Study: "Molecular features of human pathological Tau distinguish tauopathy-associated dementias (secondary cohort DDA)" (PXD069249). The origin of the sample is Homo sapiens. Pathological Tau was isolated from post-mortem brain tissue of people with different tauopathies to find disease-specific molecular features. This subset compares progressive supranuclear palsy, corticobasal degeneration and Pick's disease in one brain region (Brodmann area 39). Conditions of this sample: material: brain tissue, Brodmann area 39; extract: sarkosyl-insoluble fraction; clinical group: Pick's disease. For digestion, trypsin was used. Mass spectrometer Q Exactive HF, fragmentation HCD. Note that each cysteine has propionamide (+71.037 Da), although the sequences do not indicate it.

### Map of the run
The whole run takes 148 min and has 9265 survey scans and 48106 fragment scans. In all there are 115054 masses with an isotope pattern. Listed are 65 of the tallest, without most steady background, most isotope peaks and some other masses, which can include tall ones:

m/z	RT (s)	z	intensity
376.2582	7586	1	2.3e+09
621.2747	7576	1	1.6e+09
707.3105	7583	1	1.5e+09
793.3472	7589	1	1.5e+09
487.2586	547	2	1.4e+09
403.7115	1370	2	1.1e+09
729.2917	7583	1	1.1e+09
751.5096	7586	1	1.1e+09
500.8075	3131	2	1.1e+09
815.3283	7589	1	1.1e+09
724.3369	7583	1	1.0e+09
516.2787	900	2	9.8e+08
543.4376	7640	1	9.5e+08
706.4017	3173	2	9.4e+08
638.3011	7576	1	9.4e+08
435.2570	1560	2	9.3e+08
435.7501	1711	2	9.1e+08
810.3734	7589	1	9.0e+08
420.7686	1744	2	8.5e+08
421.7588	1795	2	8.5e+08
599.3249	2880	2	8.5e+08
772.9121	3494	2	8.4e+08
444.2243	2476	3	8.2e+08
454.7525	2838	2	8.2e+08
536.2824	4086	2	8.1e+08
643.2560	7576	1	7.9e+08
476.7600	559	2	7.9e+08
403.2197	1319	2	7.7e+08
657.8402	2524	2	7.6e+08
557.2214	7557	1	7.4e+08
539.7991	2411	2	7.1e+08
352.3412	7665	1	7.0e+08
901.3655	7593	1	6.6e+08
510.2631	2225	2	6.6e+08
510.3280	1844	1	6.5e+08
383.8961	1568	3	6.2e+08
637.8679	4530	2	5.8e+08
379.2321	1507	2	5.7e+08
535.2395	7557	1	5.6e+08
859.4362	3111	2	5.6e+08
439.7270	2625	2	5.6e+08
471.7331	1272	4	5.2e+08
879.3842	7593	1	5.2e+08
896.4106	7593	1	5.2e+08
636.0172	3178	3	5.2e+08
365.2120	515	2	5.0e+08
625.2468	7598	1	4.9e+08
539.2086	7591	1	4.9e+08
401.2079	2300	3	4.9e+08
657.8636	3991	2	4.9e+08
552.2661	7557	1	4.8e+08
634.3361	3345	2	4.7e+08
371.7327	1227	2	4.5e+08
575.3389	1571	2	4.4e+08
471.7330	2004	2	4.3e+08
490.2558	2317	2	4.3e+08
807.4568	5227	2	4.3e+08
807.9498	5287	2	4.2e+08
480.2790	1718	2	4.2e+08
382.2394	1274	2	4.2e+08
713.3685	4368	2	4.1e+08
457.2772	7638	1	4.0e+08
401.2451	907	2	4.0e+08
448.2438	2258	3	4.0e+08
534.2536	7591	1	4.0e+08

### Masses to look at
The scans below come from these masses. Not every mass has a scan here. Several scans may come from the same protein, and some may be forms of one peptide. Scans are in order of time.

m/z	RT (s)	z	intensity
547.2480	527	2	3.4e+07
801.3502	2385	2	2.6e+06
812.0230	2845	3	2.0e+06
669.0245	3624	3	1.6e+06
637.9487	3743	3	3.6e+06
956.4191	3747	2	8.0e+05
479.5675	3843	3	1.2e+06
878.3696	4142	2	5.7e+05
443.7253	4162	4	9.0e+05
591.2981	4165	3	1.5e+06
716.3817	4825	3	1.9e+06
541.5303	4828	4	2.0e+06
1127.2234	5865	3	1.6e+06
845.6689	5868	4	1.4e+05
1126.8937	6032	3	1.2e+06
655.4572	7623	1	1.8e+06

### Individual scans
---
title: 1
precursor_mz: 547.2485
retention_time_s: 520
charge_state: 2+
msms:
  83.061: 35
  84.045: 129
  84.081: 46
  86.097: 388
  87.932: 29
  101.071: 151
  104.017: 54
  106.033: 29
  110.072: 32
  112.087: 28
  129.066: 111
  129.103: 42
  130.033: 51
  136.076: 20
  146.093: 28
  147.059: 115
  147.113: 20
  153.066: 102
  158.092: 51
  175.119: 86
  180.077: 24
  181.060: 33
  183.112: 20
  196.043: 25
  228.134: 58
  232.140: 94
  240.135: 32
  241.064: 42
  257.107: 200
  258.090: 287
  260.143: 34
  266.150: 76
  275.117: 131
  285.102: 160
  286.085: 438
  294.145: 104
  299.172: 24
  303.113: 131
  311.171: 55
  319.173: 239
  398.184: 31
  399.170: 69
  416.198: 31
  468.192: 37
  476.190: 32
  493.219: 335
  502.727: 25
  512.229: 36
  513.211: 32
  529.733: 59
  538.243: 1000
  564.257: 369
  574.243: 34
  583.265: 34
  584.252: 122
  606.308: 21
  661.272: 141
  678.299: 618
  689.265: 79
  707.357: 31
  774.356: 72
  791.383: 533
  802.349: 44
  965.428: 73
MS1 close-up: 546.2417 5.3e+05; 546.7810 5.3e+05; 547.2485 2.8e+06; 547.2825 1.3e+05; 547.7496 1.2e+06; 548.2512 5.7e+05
Peak assignments: 84.045 immonium Q-NH3, 86.097 immonium L/I, 101.071 a1, 112.087 immonium R-NH3, 158.092 y1-NH3, 175.119 y1, 228.134 int. LN, 232.140 y2, 275.117 a2, 285.102 b2-H2O, 286.085 b2-NH3, 299.172 int. LNA, 303.113 b2, 319.173 y3, 398.184 b3-H2O, 399.170 b3-NH3, 416.198 b3, 476.190 y4-NH3, 493.219 y4, 512.229 b4-H2O, 513.211 b4-NH3, 538.243 parent-H2O^2, 564.257 y5, 583.265 b5-H2O, 584.252 b5-NH3, 661.272 y6-NH3, 678.299 y6, 774.356 y7-NH3, 791.383 y7, 965.428 y8
Top candidate: QCLNACSGR
How sure: 99%
From: Tenascin-R (TNR, Q92752)

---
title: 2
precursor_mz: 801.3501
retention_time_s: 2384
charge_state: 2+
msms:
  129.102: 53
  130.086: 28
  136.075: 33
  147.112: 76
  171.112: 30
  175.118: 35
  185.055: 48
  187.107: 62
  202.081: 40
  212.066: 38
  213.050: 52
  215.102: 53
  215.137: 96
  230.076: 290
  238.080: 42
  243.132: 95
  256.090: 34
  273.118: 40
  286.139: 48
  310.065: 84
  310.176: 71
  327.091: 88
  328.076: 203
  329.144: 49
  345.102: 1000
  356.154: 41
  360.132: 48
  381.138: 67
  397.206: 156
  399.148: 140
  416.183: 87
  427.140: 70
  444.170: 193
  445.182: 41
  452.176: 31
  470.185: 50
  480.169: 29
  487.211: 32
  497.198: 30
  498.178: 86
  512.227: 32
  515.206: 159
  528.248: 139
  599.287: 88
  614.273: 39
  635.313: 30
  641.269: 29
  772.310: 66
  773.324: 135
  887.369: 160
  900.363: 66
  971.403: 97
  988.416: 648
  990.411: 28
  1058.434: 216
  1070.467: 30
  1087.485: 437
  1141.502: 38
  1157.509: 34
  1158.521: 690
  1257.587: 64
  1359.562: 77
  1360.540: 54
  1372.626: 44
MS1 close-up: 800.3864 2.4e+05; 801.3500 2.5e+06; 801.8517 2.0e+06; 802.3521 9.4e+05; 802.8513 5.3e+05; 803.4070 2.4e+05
Peak assignments: 129.102 y1-H2O, 130.086 y1-NH3, 136.075 immonium Y, 147.112 y1, 171.112 int. VA, 187.107 int. DV-CO, 202.081 a2, 212.066 b2-H2O, 213.050 b2-NH3, 215.102 int. DV, 230.076 b2, 286.139 int. DVA, 310.176 y2, 327.091 b3-H2O, 328.076 b3-NH3, 329.144 int. NDV, 345.102 b3, 360.132 int. NCA, 397.206 y3, 427.140 b4-NH3, 444.170 b4, 487.211 a5, 497.198 b5-H2O, 498.178 b5-NH3, 515.206 b5, 528.248 y4, 599.287 y5, 614.273 b6, 773.324 y6, 887.369 y7, 988.416 y8, 1070.467 y9-NH3, 1087.485 y9, 1141.502 y10-NH3, 1158.521 y10, 1257.587 y11, 1372.626 y12
Top candidate: DNDVAVTNCAMSYK
How sure: 99%
From: Tenascin-R (TNR, Q92752)
Probable second peptide in the scan: LESDVSAQMEYCR [z=2] - 175.118 y1, 243.132 b2, 512.227 y3, 641.269 y4, 772.310 y5, 900.363 y6, 971.403 y7, 1058.434 y8, 1359.562 y11

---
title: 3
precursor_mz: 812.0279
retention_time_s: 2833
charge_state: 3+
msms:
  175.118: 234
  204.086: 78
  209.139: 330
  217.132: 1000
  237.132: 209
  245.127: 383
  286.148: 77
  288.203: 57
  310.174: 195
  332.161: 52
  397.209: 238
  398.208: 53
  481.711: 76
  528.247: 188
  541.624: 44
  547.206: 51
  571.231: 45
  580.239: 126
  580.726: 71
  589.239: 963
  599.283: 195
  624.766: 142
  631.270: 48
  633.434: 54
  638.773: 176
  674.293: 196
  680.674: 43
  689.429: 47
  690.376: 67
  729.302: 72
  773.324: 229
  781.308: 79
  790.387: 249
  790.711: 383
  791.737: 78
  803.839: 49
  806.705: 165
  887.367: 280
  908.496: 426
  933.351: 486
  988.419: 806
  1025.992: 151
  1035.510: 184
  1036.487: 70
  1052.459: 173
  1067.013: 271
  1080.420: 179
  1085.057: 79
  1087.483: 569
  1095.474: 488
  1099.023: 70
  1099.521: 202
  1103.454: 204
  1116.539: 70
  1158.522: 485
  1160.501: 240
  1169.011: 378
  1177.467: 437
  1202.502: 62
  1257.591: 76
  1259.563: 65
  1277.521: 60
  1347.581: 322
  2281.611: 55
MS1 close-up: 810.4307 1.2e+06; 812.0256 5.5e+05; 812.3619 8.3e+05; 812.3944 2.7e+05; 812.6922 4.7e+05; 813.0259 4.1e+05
Compared with scan 2, this peptide measures about 832.38 Da heavier. Recurring here: that scan's y4, y5, y6, y7, y8, y9, y10 and y11. Moved by the same mass: that scan's b3 to 1177.467 (b10 here), b5 to 1347.581 (b12 here).
Peak assignments: 217.132 a2, 245.127 b2, 310.174 y2, 332.161 b3, 397.209 y3, 528.247 y4, 580.239 b10-H2O^2, 580.726 b10-NH3^2, 589.239 b10^2, 599.283 y5, 638.773 b11^2, 674.293 b12^2, 773.324 y6, 887.367 y7, 988.419 y8, 1087.483 y9, 1095.474 y19^2, 1158.522 y10, 1160.501 y20-NH3^2, 1169.011 y20^2, 1177.467 b10, 1257.591 y11, 1347.581 b12
Top candidate: PFSTEDRDNDVAVTNCAMSYK
How sure: 99%
From: Tenascin-R (TNR, Q92752)

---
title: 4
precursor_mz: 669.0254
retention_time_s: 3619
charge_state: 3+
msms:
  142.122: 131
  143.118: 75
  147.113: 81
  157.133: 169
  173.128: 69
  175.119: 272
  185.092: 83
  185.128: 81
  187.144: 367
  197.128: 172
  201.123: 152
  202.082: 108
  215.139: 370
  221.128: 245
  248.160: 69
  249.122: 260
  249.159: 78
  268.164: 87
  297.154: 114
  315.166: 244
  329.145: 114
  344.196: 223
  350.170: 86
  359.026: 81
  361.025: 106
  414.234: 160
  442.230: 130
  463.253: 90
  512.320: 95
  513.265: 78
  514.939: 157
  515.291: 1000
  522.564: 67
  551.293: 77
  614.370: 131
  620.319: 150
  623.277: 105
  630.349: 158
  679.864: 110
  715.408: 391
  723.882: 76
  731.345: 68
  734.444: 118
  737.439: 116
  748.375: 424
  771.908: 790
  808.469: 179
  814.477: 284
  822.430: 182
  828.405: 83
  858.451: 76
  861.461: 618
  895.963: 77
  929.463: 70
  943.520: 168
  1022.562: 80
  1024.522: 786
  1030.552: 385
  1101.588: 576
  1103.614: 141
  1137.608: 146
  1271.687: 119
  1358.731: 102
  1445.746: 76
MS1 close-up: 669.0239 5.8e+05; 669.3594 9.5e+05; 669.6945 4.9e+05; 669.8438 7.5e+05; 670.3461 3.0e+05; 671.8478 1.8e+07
Peak assignments: 157.133 int. IA-CO, 173.128 int. VT-CO, 175.119 y1, 185.092 int. PS, 185.128 int. IA, 187.144 a2, 197.128 b2-H2O, 201.123 int. VT, 215.139 b2, 221.128 int. TF-CO, 249.122 int. TF, 329.145 int. PSSG, 344.196 b3-H2O, 350.170 int. TFT, 442.230 int. PSSGI, 463.253 b4, 513.265 int. PSSGIA, 515.291 y4, 551.293 y10^2, 614.370 y5, 679.864 y13^2, 715.408 y6, 771.908 y15^2, 814.477 y7, 822.430 y16^2, 858.451 b17^2, 895.963 y17^2, 943.520 y8, 1030.552 y9, 1101.588 y10, 1271.687 y12, 1358.731 y13, 1445.746 y14
Top candidate: ITFTPSSGIASEVTVPKDR
How sure: 99%
From: Tenascin-R (TNR, Q92752)
Probable second peptide in the scan: NSLYLQMNSLR [z=2] - 202.082 b2, 315.166 b3, 620.319 y5, 748.375 y6, 861.461 y7, 1024.522 y8, 1137.608 y9

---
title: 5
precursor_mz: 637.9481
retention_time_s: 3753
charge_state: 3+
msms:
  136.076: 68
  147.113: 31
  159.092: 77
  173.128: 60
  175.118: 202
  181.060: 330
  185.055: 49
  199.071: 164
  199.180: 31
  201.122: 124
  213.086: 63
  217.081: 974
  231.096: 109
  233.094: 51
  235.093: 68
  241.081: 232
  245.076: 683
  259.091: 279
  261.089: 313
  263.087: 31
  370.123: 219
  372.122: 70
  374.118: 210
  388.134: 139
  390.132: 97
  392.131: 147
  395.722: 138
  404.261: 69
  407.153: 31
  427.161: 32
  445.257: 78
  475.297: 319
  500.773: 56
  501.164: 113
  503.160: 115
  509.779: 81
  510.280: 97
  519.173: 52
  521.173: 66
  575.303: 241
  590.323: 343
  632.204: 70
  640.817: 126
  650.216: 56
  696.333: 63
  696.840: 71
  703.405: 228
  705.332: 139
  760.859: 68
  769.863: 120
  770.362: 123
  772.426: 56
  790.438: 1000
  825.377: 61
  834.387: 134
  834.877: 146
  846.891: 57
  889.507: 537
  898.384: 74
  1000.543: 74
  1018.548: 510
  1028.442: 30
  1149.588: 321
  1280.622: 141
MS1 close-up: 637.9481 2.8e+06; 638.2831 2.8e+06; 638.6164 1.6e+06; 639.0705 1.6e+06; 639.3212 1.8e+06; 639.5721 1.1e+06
Peak assignments: 173.128 int. SL-CO, 175.118 y1, 201.122 int. SL, 217.081 a2, 231.096 int. EE-CO, 233.094 int. EM-CO, 235.093 int. MM-CO, 241.081 int. EE-H2O, 245.076 b2, 259.091 int. EE, 261.089 int. EM, 263.087 int. MM, 370.123 int. EEE-H2O, 372.122 int. EEM-H2O, 374.118 b3, 388.134 int. EEE, 390.132 int. EEM, 392.131 int. EMM, 395.722 y7^2, 404.261 y3, 445.257 y8^2, 475.297 y4, 500.773 y9-H2O^2, 503.160 b4, 509.779 y9^2, 510.280 y9^2 iso1, 519.173 int. EEEM, 521.173 int. EEMM, 575.303 y10^2, 590.323 y5, 632.204 b5, 640.817 y11^2, 696.333 y12-H2O^2, 696.840 y12-H2O^2 iso1, 703.405 y6, 705.332 y12^2, 760.859 y13-H2O^2, 769.863 y13^2, 770.362 y13^2 iso1, 772.426 y7-H2O, 790.438 y7, 825.377 y14-H2O^2, 834.387 y14^2, 889.507 y8, 1000.543 y9-H2O, 1018.548 y9, 1149.588 y10, 1280.622 y11
Top candidate: DEEEEMMEVSLDATKR
How sure: 99%
From: Tenascin-R (TNR, Q92752)

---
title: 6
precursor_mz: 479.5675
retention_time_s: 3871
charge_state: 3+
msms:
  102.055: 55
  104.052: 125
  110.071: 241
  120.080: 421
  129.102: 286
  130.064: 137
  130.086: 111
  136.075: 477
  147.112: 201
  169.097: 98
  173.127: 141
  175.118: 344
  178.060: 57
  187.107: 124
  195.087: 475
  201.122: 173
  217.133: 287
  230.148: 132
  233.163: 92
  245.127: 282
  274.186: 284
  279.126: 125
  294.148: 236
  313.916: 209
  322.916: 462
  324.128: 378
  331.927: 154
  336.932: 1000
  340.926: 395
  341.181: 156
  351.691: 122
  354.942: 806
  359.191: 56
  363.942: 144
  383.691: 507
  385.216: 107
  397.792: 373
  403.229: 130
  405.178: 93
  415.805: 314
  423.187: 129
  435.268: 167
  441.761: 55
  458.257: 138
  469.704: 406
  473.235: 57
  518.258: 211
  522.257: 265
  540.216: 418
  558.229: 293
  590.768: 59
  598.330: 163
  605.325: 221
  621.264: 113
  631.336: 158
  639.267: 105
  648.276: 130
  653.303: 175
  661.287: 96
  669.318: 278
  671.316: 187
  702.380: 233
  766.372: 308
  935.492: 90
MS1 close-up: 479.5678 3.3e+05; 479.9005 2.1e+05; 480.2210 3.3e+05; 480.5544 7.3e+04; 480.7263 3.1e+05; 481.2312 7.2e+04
Peak assignments: 102.055 immonium E, 104.052 immonium M, 110.071 immonium H, 120.080 immonium F, 129.102 y1-H2O, 130.086 y1-NH3, 147.112 y1, 195.087 b2, 230.148 y2-CH4SO, 294.148 y2, 324.128 b3, 351.691 y6-CH4SO^2, 359.191 y3-CH4SO, 383.691 y6^2, 405.178 y3-H2O, 423.187 y3, 458.257 y4-CH4SO, 473.235 int. PFVE, 522.257 y4, 540.216 b5-H2O, 558.229 b5, 605.325 y5-CH4SO, 653.303 b6-H2O, 669.318 y5, 671.316 b6, 702.380 y6-CH4SO, 766.372 y6
Top candidate: GHEFSIPFVEM[Oxidation]K
How sure: 99%
From: Tenascin-R (TNR, Q92752)

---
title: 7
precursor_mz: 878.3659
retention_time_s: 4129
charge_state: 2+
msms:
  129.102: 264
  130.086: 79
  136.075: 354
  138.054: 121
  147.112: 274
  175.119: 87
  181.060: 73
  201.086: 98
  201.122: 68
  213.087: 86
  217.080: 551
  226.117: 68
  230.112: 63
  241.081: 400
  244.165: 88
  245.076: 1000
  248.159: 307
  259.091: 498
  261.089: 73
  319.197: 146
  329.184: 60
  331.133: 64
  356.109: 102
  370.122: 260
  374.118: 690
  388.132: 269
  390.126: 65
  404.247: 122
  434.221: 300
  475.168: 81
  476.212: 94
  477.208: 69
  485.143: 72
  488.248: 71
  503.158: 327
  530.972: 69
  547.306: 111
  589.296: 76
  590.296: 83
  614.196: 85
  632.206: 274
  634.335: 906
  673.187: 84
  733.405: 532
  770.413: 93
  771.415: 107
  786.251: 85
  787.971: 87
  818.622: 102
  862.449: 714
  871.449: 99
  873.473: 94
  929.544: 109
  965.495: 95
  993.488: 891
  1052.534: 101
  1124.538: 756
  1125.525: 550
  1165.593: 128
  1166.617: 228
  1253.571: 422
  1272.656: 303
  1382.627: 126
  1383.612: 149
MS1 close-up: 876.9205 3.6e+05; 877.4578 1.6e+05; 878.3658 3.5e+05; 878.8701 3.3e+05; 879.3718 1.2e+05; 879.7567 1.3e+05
Against scan 5, this peptide measures about 156.11 Da lighter. The peaks in common include scan 5's b2, b3, b4 and b5. Moved by the same mass: scan 5's y3 to 248.159 (y2 here), y4 to 319.197 (y3 here), y5 to 434.221 (y4 here), y6 to 547.306 (y5 here), y7 to 634.335 (y6 here).
Peak assignments: 129.102 y1-H2O, 130.086 y1-NH3, 147.112 y1, 201.122 int. SL, 217.080 a2, 241.081 int. EE-H2O, 245.076 b2, 248.159 y2, 259.091 int. EE, 261.089 int. EM, 319.197 y3, 356.109 b3-H2O, 370.122 int. EEE-H2O, 374.118 b3, 388.132 int. EEE, 434.221 y4, 475.168 a4, 485.143 b4-H2O, 488.248 y9-H2O^2, 503.158 b4, 547.306 y5, 614.196 b5-H2O, 632.206 b5, 634.335 y6, 733.405 y7, 862.449 y8, 993.488 y9, 1124.538 y10, 1253.571 y11, 1382.627 y12
Top candidate: DEEEEMMEVSLDATK
How sure: 99%
From: Tenascin-R (TNR, Q92752)

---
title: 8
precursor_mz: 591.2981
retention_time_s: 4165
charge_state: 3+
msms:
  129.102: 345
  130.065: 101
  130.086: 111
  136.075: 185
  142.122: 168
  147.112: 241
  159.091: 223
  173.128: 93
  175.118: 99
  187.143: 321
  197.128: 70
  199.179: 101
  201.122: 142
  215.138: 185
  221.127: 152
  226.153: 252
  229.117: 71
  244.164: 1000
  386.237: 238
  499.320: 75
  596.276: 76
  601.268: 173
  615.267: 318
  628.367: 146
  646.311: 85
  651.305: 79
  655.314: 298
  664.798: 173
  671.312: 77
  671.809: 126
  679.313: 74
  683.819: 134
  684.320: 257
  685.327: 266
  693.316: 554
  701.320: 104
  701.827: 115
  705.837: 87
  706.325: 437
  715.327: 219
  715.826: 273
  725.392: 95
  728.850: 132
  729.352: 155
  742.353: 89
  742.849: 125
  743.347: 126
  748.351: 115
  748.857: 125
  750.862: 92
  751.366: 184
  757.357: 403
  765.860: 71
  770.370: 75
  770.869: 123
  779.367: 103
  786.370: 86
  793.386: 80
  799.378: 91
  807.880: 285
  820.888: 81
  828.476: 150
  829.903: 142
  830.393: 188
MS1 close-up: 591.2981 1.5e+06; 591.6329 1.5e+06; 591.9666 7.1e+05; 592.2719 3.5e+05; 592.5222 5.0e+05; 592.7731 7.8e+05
Peak assignments: 129.102 y1-H2O, 130.086 y1-NH3, 147.112 y1, 187.143 a2, 197.128 b2-H2O, 215.138 b2, 226.153 y2-H2O, 244.164 y2, 646.311 y13-H2O^2, 655.314 y13^2, 693.316 y6-NH3, 705.837 y14^2, 770.370 y15-H2O^2, 770.869 y15-H2O^2 iso1, 779.367 y15^2, 820.888 y16-H2O^2, 829.903 y16^2
Top candidate: ITFTPSSGIASEVTVPK plus a calcium ion in place of two protons (+37.947 Da), site not determined
How sure: 40%
Competing matches: something unlisted - 60%
From: Tenascin-R (TNR, Q92752), if the peptide is right

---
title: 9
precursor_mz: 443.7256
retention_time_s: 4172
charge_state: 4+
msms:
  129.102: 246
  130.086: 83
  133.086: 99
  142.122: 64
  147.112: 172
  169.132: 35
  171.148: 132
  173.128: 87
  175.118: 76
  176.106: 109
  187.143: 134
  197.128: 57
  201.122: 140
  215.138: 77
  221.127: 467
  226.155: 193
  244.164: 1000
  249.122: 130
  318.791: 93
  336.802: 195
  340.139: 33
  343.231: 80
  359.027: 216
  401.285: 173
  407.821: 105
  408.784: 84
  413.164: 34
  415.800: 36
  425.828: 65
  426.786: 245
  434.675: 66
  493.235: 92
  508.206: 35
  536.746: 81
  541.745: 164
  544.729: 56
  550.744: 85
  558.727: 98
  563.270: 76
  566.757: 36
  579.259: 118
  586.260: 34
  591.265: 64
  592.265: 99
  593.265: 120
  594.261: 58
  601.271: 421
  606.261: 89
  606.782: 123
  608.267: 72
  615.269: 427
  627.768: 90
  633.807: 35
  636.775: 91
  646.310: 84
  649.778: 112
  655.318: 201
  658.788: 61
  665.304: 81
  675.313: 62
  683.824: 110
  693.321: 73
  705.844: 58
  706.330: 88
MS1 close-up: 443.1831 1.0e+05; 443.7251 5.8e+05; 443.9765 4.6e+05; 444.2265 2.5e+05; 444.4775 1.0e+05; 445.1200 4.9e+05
Against scan 4, the neutral mass is about 233.18 Da lighter. The peaks in common include that scan's b2. Moved by the same mass, divided by the ion's charge: scan 4's y13^2 to 563.270 (y11^2 here), y15^2 to 655.318 (y13^2 here), y16^2 to 705.844 (y14^2 here).
Peak assignments: 129.102 y1-H2O, 130.086 y1-NH3, 147.112 y1, 187.143 a2, 197.128 b2-H2O, 215.138 b2, 226.155 y2-H2O, 244.164 y2, 343.231 y3, 563.270 y11^2, 606.782 y12^2, 646.310 y13-H2O^2, 655.318 y13^2, 693.321 y6-NH3, 705.844 y14^2
Top candidate: ITFTPSSGIASEVTVPK and a calcium ion in place of two protons (+37.947 Da), position not fixed by the fragments
How sure: 90%
From: Tenascin-R (TNR, Q92752)

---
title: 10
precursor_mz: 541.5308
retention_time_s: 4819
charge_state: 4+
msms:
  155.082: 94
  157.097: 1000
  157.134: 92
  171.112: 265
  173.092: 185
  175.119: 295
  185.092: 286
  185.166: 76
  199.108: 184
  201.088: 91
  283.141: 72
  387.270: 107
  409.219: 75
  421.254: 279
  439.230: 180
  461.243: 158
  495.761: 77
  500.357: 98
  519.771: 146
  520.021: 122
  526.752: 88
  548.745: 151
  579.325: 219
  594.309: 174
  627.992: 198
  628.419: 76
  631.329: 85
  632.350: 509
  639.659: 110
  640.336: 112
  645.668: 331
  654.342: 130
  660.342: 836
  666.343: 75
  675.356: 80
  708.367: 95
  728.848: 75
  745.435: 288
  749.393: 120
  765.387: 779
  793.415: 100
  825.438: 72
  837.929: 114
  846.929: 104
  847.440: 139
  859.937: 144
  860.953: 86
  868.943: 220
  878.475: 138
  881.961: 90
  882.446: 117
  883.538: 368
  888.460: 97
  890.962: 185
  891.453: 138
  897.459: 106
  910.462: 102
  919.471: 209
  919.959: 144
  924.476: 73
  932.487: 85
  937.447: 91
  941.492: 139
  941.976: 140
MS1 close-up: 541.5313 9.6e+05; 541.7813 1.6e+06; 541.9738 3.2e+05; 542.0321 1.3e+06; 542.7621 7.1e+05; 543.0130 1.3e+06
Peak assignments: 157.097 a2, 175.119 y1, 185.092 b2, 387.270 y3, 500.357 y4, 519.771 y20^4, 520.021 y20^4 iso1, 628.419 y5, 666.343 y12-H2O^2, 675.356 y12^2, 847.440 y16^2, 881.961 y17-H2O^2, 882.446 y17-NH3^2, 883.538 y8, 890.962 y17^2, 932.487 y18-H2O^2, 941.492 y18^2
Top candidate: SPPTSASVSTVIDGPTQILVR with a calcium ion in place of two protons (+37.947 Da) (unlocalised)
How sure: 90%
From: Tenascin-R (TNR, Q92752)

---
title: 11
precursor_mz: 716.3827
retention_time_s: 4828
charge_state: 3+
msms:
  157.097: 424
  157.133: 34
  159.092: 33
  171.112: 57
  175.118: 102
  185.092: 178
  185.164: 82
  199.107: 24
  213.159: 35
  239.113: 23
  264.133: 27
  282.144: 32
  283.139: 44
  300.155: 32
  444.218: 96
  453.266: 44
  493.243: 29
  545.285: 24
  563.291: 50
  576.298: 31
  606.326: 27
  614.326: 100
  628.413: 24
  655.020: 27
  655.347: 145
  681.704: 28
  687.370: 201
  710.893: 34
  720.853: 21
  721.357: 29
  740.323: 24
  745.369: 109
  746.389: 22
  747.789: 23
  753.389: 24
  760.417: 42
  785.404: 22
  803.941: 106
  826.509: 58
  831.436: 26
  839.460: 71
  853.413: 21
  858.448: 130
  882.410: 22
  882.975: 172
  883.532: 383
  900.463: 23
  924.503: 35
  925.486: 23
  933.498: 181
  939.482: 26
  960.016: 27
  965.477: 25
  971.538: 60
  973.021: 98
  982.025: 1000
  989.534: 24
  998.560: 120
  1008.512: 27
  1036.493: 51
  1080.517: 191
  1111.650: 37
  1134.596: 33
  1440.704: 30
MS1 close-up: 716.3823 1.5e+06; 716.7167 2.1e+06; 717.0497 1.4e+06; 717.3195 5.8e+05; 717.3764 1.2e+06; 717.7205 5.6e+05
Peak assignments: none
Top candidate: unassigned

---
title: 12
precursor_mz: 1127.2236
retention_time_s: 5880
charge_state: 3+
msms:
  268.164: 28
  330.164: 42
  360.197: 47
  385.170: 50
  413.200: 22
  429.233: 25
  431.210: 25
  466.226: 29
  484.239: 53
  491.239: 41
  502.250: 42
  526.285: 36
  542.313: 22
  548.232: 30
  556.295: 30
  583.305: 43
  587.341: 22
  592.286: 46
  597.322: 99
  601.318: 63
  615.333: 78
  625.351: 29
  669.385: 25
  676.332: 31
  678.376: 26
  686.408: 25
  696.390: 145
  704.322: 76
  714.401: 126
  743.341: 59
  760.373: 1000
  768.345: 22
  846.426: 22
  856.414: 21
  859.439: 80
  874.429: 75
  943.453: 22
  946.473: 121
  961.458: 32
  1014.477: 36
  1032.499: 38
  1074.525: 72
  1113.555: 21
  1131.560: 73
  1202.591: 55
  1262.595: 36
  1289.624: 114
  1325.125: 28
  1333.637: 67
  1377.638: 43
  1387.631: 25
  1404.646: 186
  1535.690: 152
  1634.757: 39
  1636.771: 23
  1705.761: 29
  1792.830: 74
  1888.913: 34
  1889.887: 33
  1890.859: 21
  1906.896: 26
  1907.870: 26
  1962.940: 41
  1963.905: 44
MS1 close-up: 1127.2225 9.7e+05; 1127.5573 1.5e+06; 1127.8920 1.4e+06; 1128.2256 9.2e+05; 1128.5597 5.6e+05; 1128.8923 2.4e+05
Peak assignments: 268.164 b3-H2O, 330.164 int. LTD, 360.197 y3, 385.170 int. PGTE, 429.233 int. TDLV, 431.210 int. TLTD, 484.239 b5-H2O, 491.239 y4, 502.250 b5, 548.232 int. PGTEY, 587.341 a6, 592.286 y5, 597.322 b6-H2O, 615.333 b6, 686.408 a7, 696.390 b7-H2O, 714.401 b7, 743.341 y7-NH3, 760.373 y7, 768.345 y14^2, 859.439 y8, 946.473 y9, 1074.525 y10, 1202.591 y11, 1289.624 y12, 1325.125 y26-NH3^2, 1333.637 y26^2, 1387.631 y13-NH3, 1404.646 y13, 1535.690 y14, 1634.757 y15, 1792.830 y17, 1962.940 y19
Top candidate: ATLTDLVPGTEYGVGISAVMN[Deamidated]SQQSVPATMNAR
How sure: 99%
From: Tenascin-R (TNR, Q92752)

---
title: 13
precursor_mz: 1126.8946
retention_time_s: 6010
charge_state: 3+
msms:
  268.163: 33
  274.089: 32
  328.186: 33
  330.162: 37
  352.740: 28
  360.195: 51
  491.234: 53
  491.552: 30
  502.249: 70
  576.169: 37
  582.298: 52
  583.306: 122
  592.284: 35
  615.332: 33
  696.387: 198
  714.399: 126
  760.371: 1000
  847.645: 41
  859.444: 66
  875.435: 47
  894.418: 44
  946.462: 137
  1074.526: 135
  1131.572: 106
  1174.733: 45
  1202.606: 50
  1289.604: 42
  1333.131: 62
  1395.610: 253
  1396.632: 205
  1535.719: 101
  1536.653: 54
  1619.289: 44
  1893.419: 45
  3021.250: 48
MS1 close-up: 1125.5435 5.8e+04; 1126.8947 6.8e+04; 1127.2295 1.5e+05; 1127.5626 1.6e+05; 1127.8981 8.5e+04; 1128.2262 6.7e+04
Relative to scan 12, the neutral mass is about 0.99 Da lighter. Recurring here: that scan's y4, y5, y7, y8, y9, y10, y11 and y12. Moved by the same mass, divided by the ion's charge: scan 12's y26^2 to 1333.131.
Peak assignments: 268.163 b3-H2O, 328.186 int. DLV, 330.162 int. LTD, 360.195 y3, 491.234 y4, 502.249 b5, 592.284 y5, 615.332 b6, 696.387 b7-H2O, 714.399 b7, 760.371 y7, 859.444 y8, 946.462 y9, 1074.526 y10, 1202.606 y11, 1289.604 y12, 1333.131 y26^2
Top candidate: ATLTDLVPGTEYGVGISAVMNSQQSVPATMNAR
How sure: 90%
From: Tenascin-R (TNR, Q92752)

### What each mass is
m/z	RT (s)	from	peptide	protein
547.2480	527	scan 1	QCLNACSGR	TNR
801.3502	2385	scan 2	DNDVAVTNCAMSYK	TNR
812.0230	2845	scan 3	PFSTEDRDNDVAVTNCAMSYK	TNR
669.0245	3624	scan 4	ITFTPSSGIASEVTVPKDR	TNR
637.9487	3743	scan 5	DEEEEMMEVSLDATKR	TNR
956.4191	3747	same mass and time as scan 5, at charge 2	DEEEEMMEVSLDATKR	TNR
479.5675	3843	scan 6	GHEFSIPFVEM[Oxidation]K	TNR
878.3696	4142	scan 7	DEEEEMMEVSLDATK	TNR
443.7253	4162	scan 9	ITFTPSSGIASEVTVPK and a calcium ion in place of two protons (+37.947 Da), position not fixed by the fragments	TNR
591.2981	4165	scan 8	ITFTPSSGIASEVTVPK, carrying a calcium ion in place of two protons (+37.947 Da) at an undetermined site (only a guess)	TNR, if the peptide is right
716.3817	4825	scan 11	unknown	-
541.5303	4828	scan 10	SPPTSASVSTVIDGPTQILVR with a calcium ion in place of two protons (+37.947 Da); the site is not settled	TNR
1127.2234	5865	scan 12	ATLTDLVPGTEYGVGISAVMN[Deamidated]SQQSVPATMNAR	TNR
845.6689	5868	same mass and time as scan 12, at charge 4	ATLTDLVPGTEYGVGISAVMN[Deamidated]SQQSVPATMNAR	TNR
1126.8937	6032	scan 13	ATLTDLVPGTEYGVGISAVMNSQQSVPATMNAR	TNR
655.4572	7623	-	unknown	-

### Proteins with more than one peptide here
- Scans 1, 2, 3, 4, 5, 6, 7, 9, 10, 12 and 13: 10 peptides of Tenascin-R (TNR, Q92752). These scans cover residues 296-304, 493-513, 651-683, 718-736, 812-827, 1275-1295 and 1328-1339 of its 1358 residues. Scan 8 may belong here too.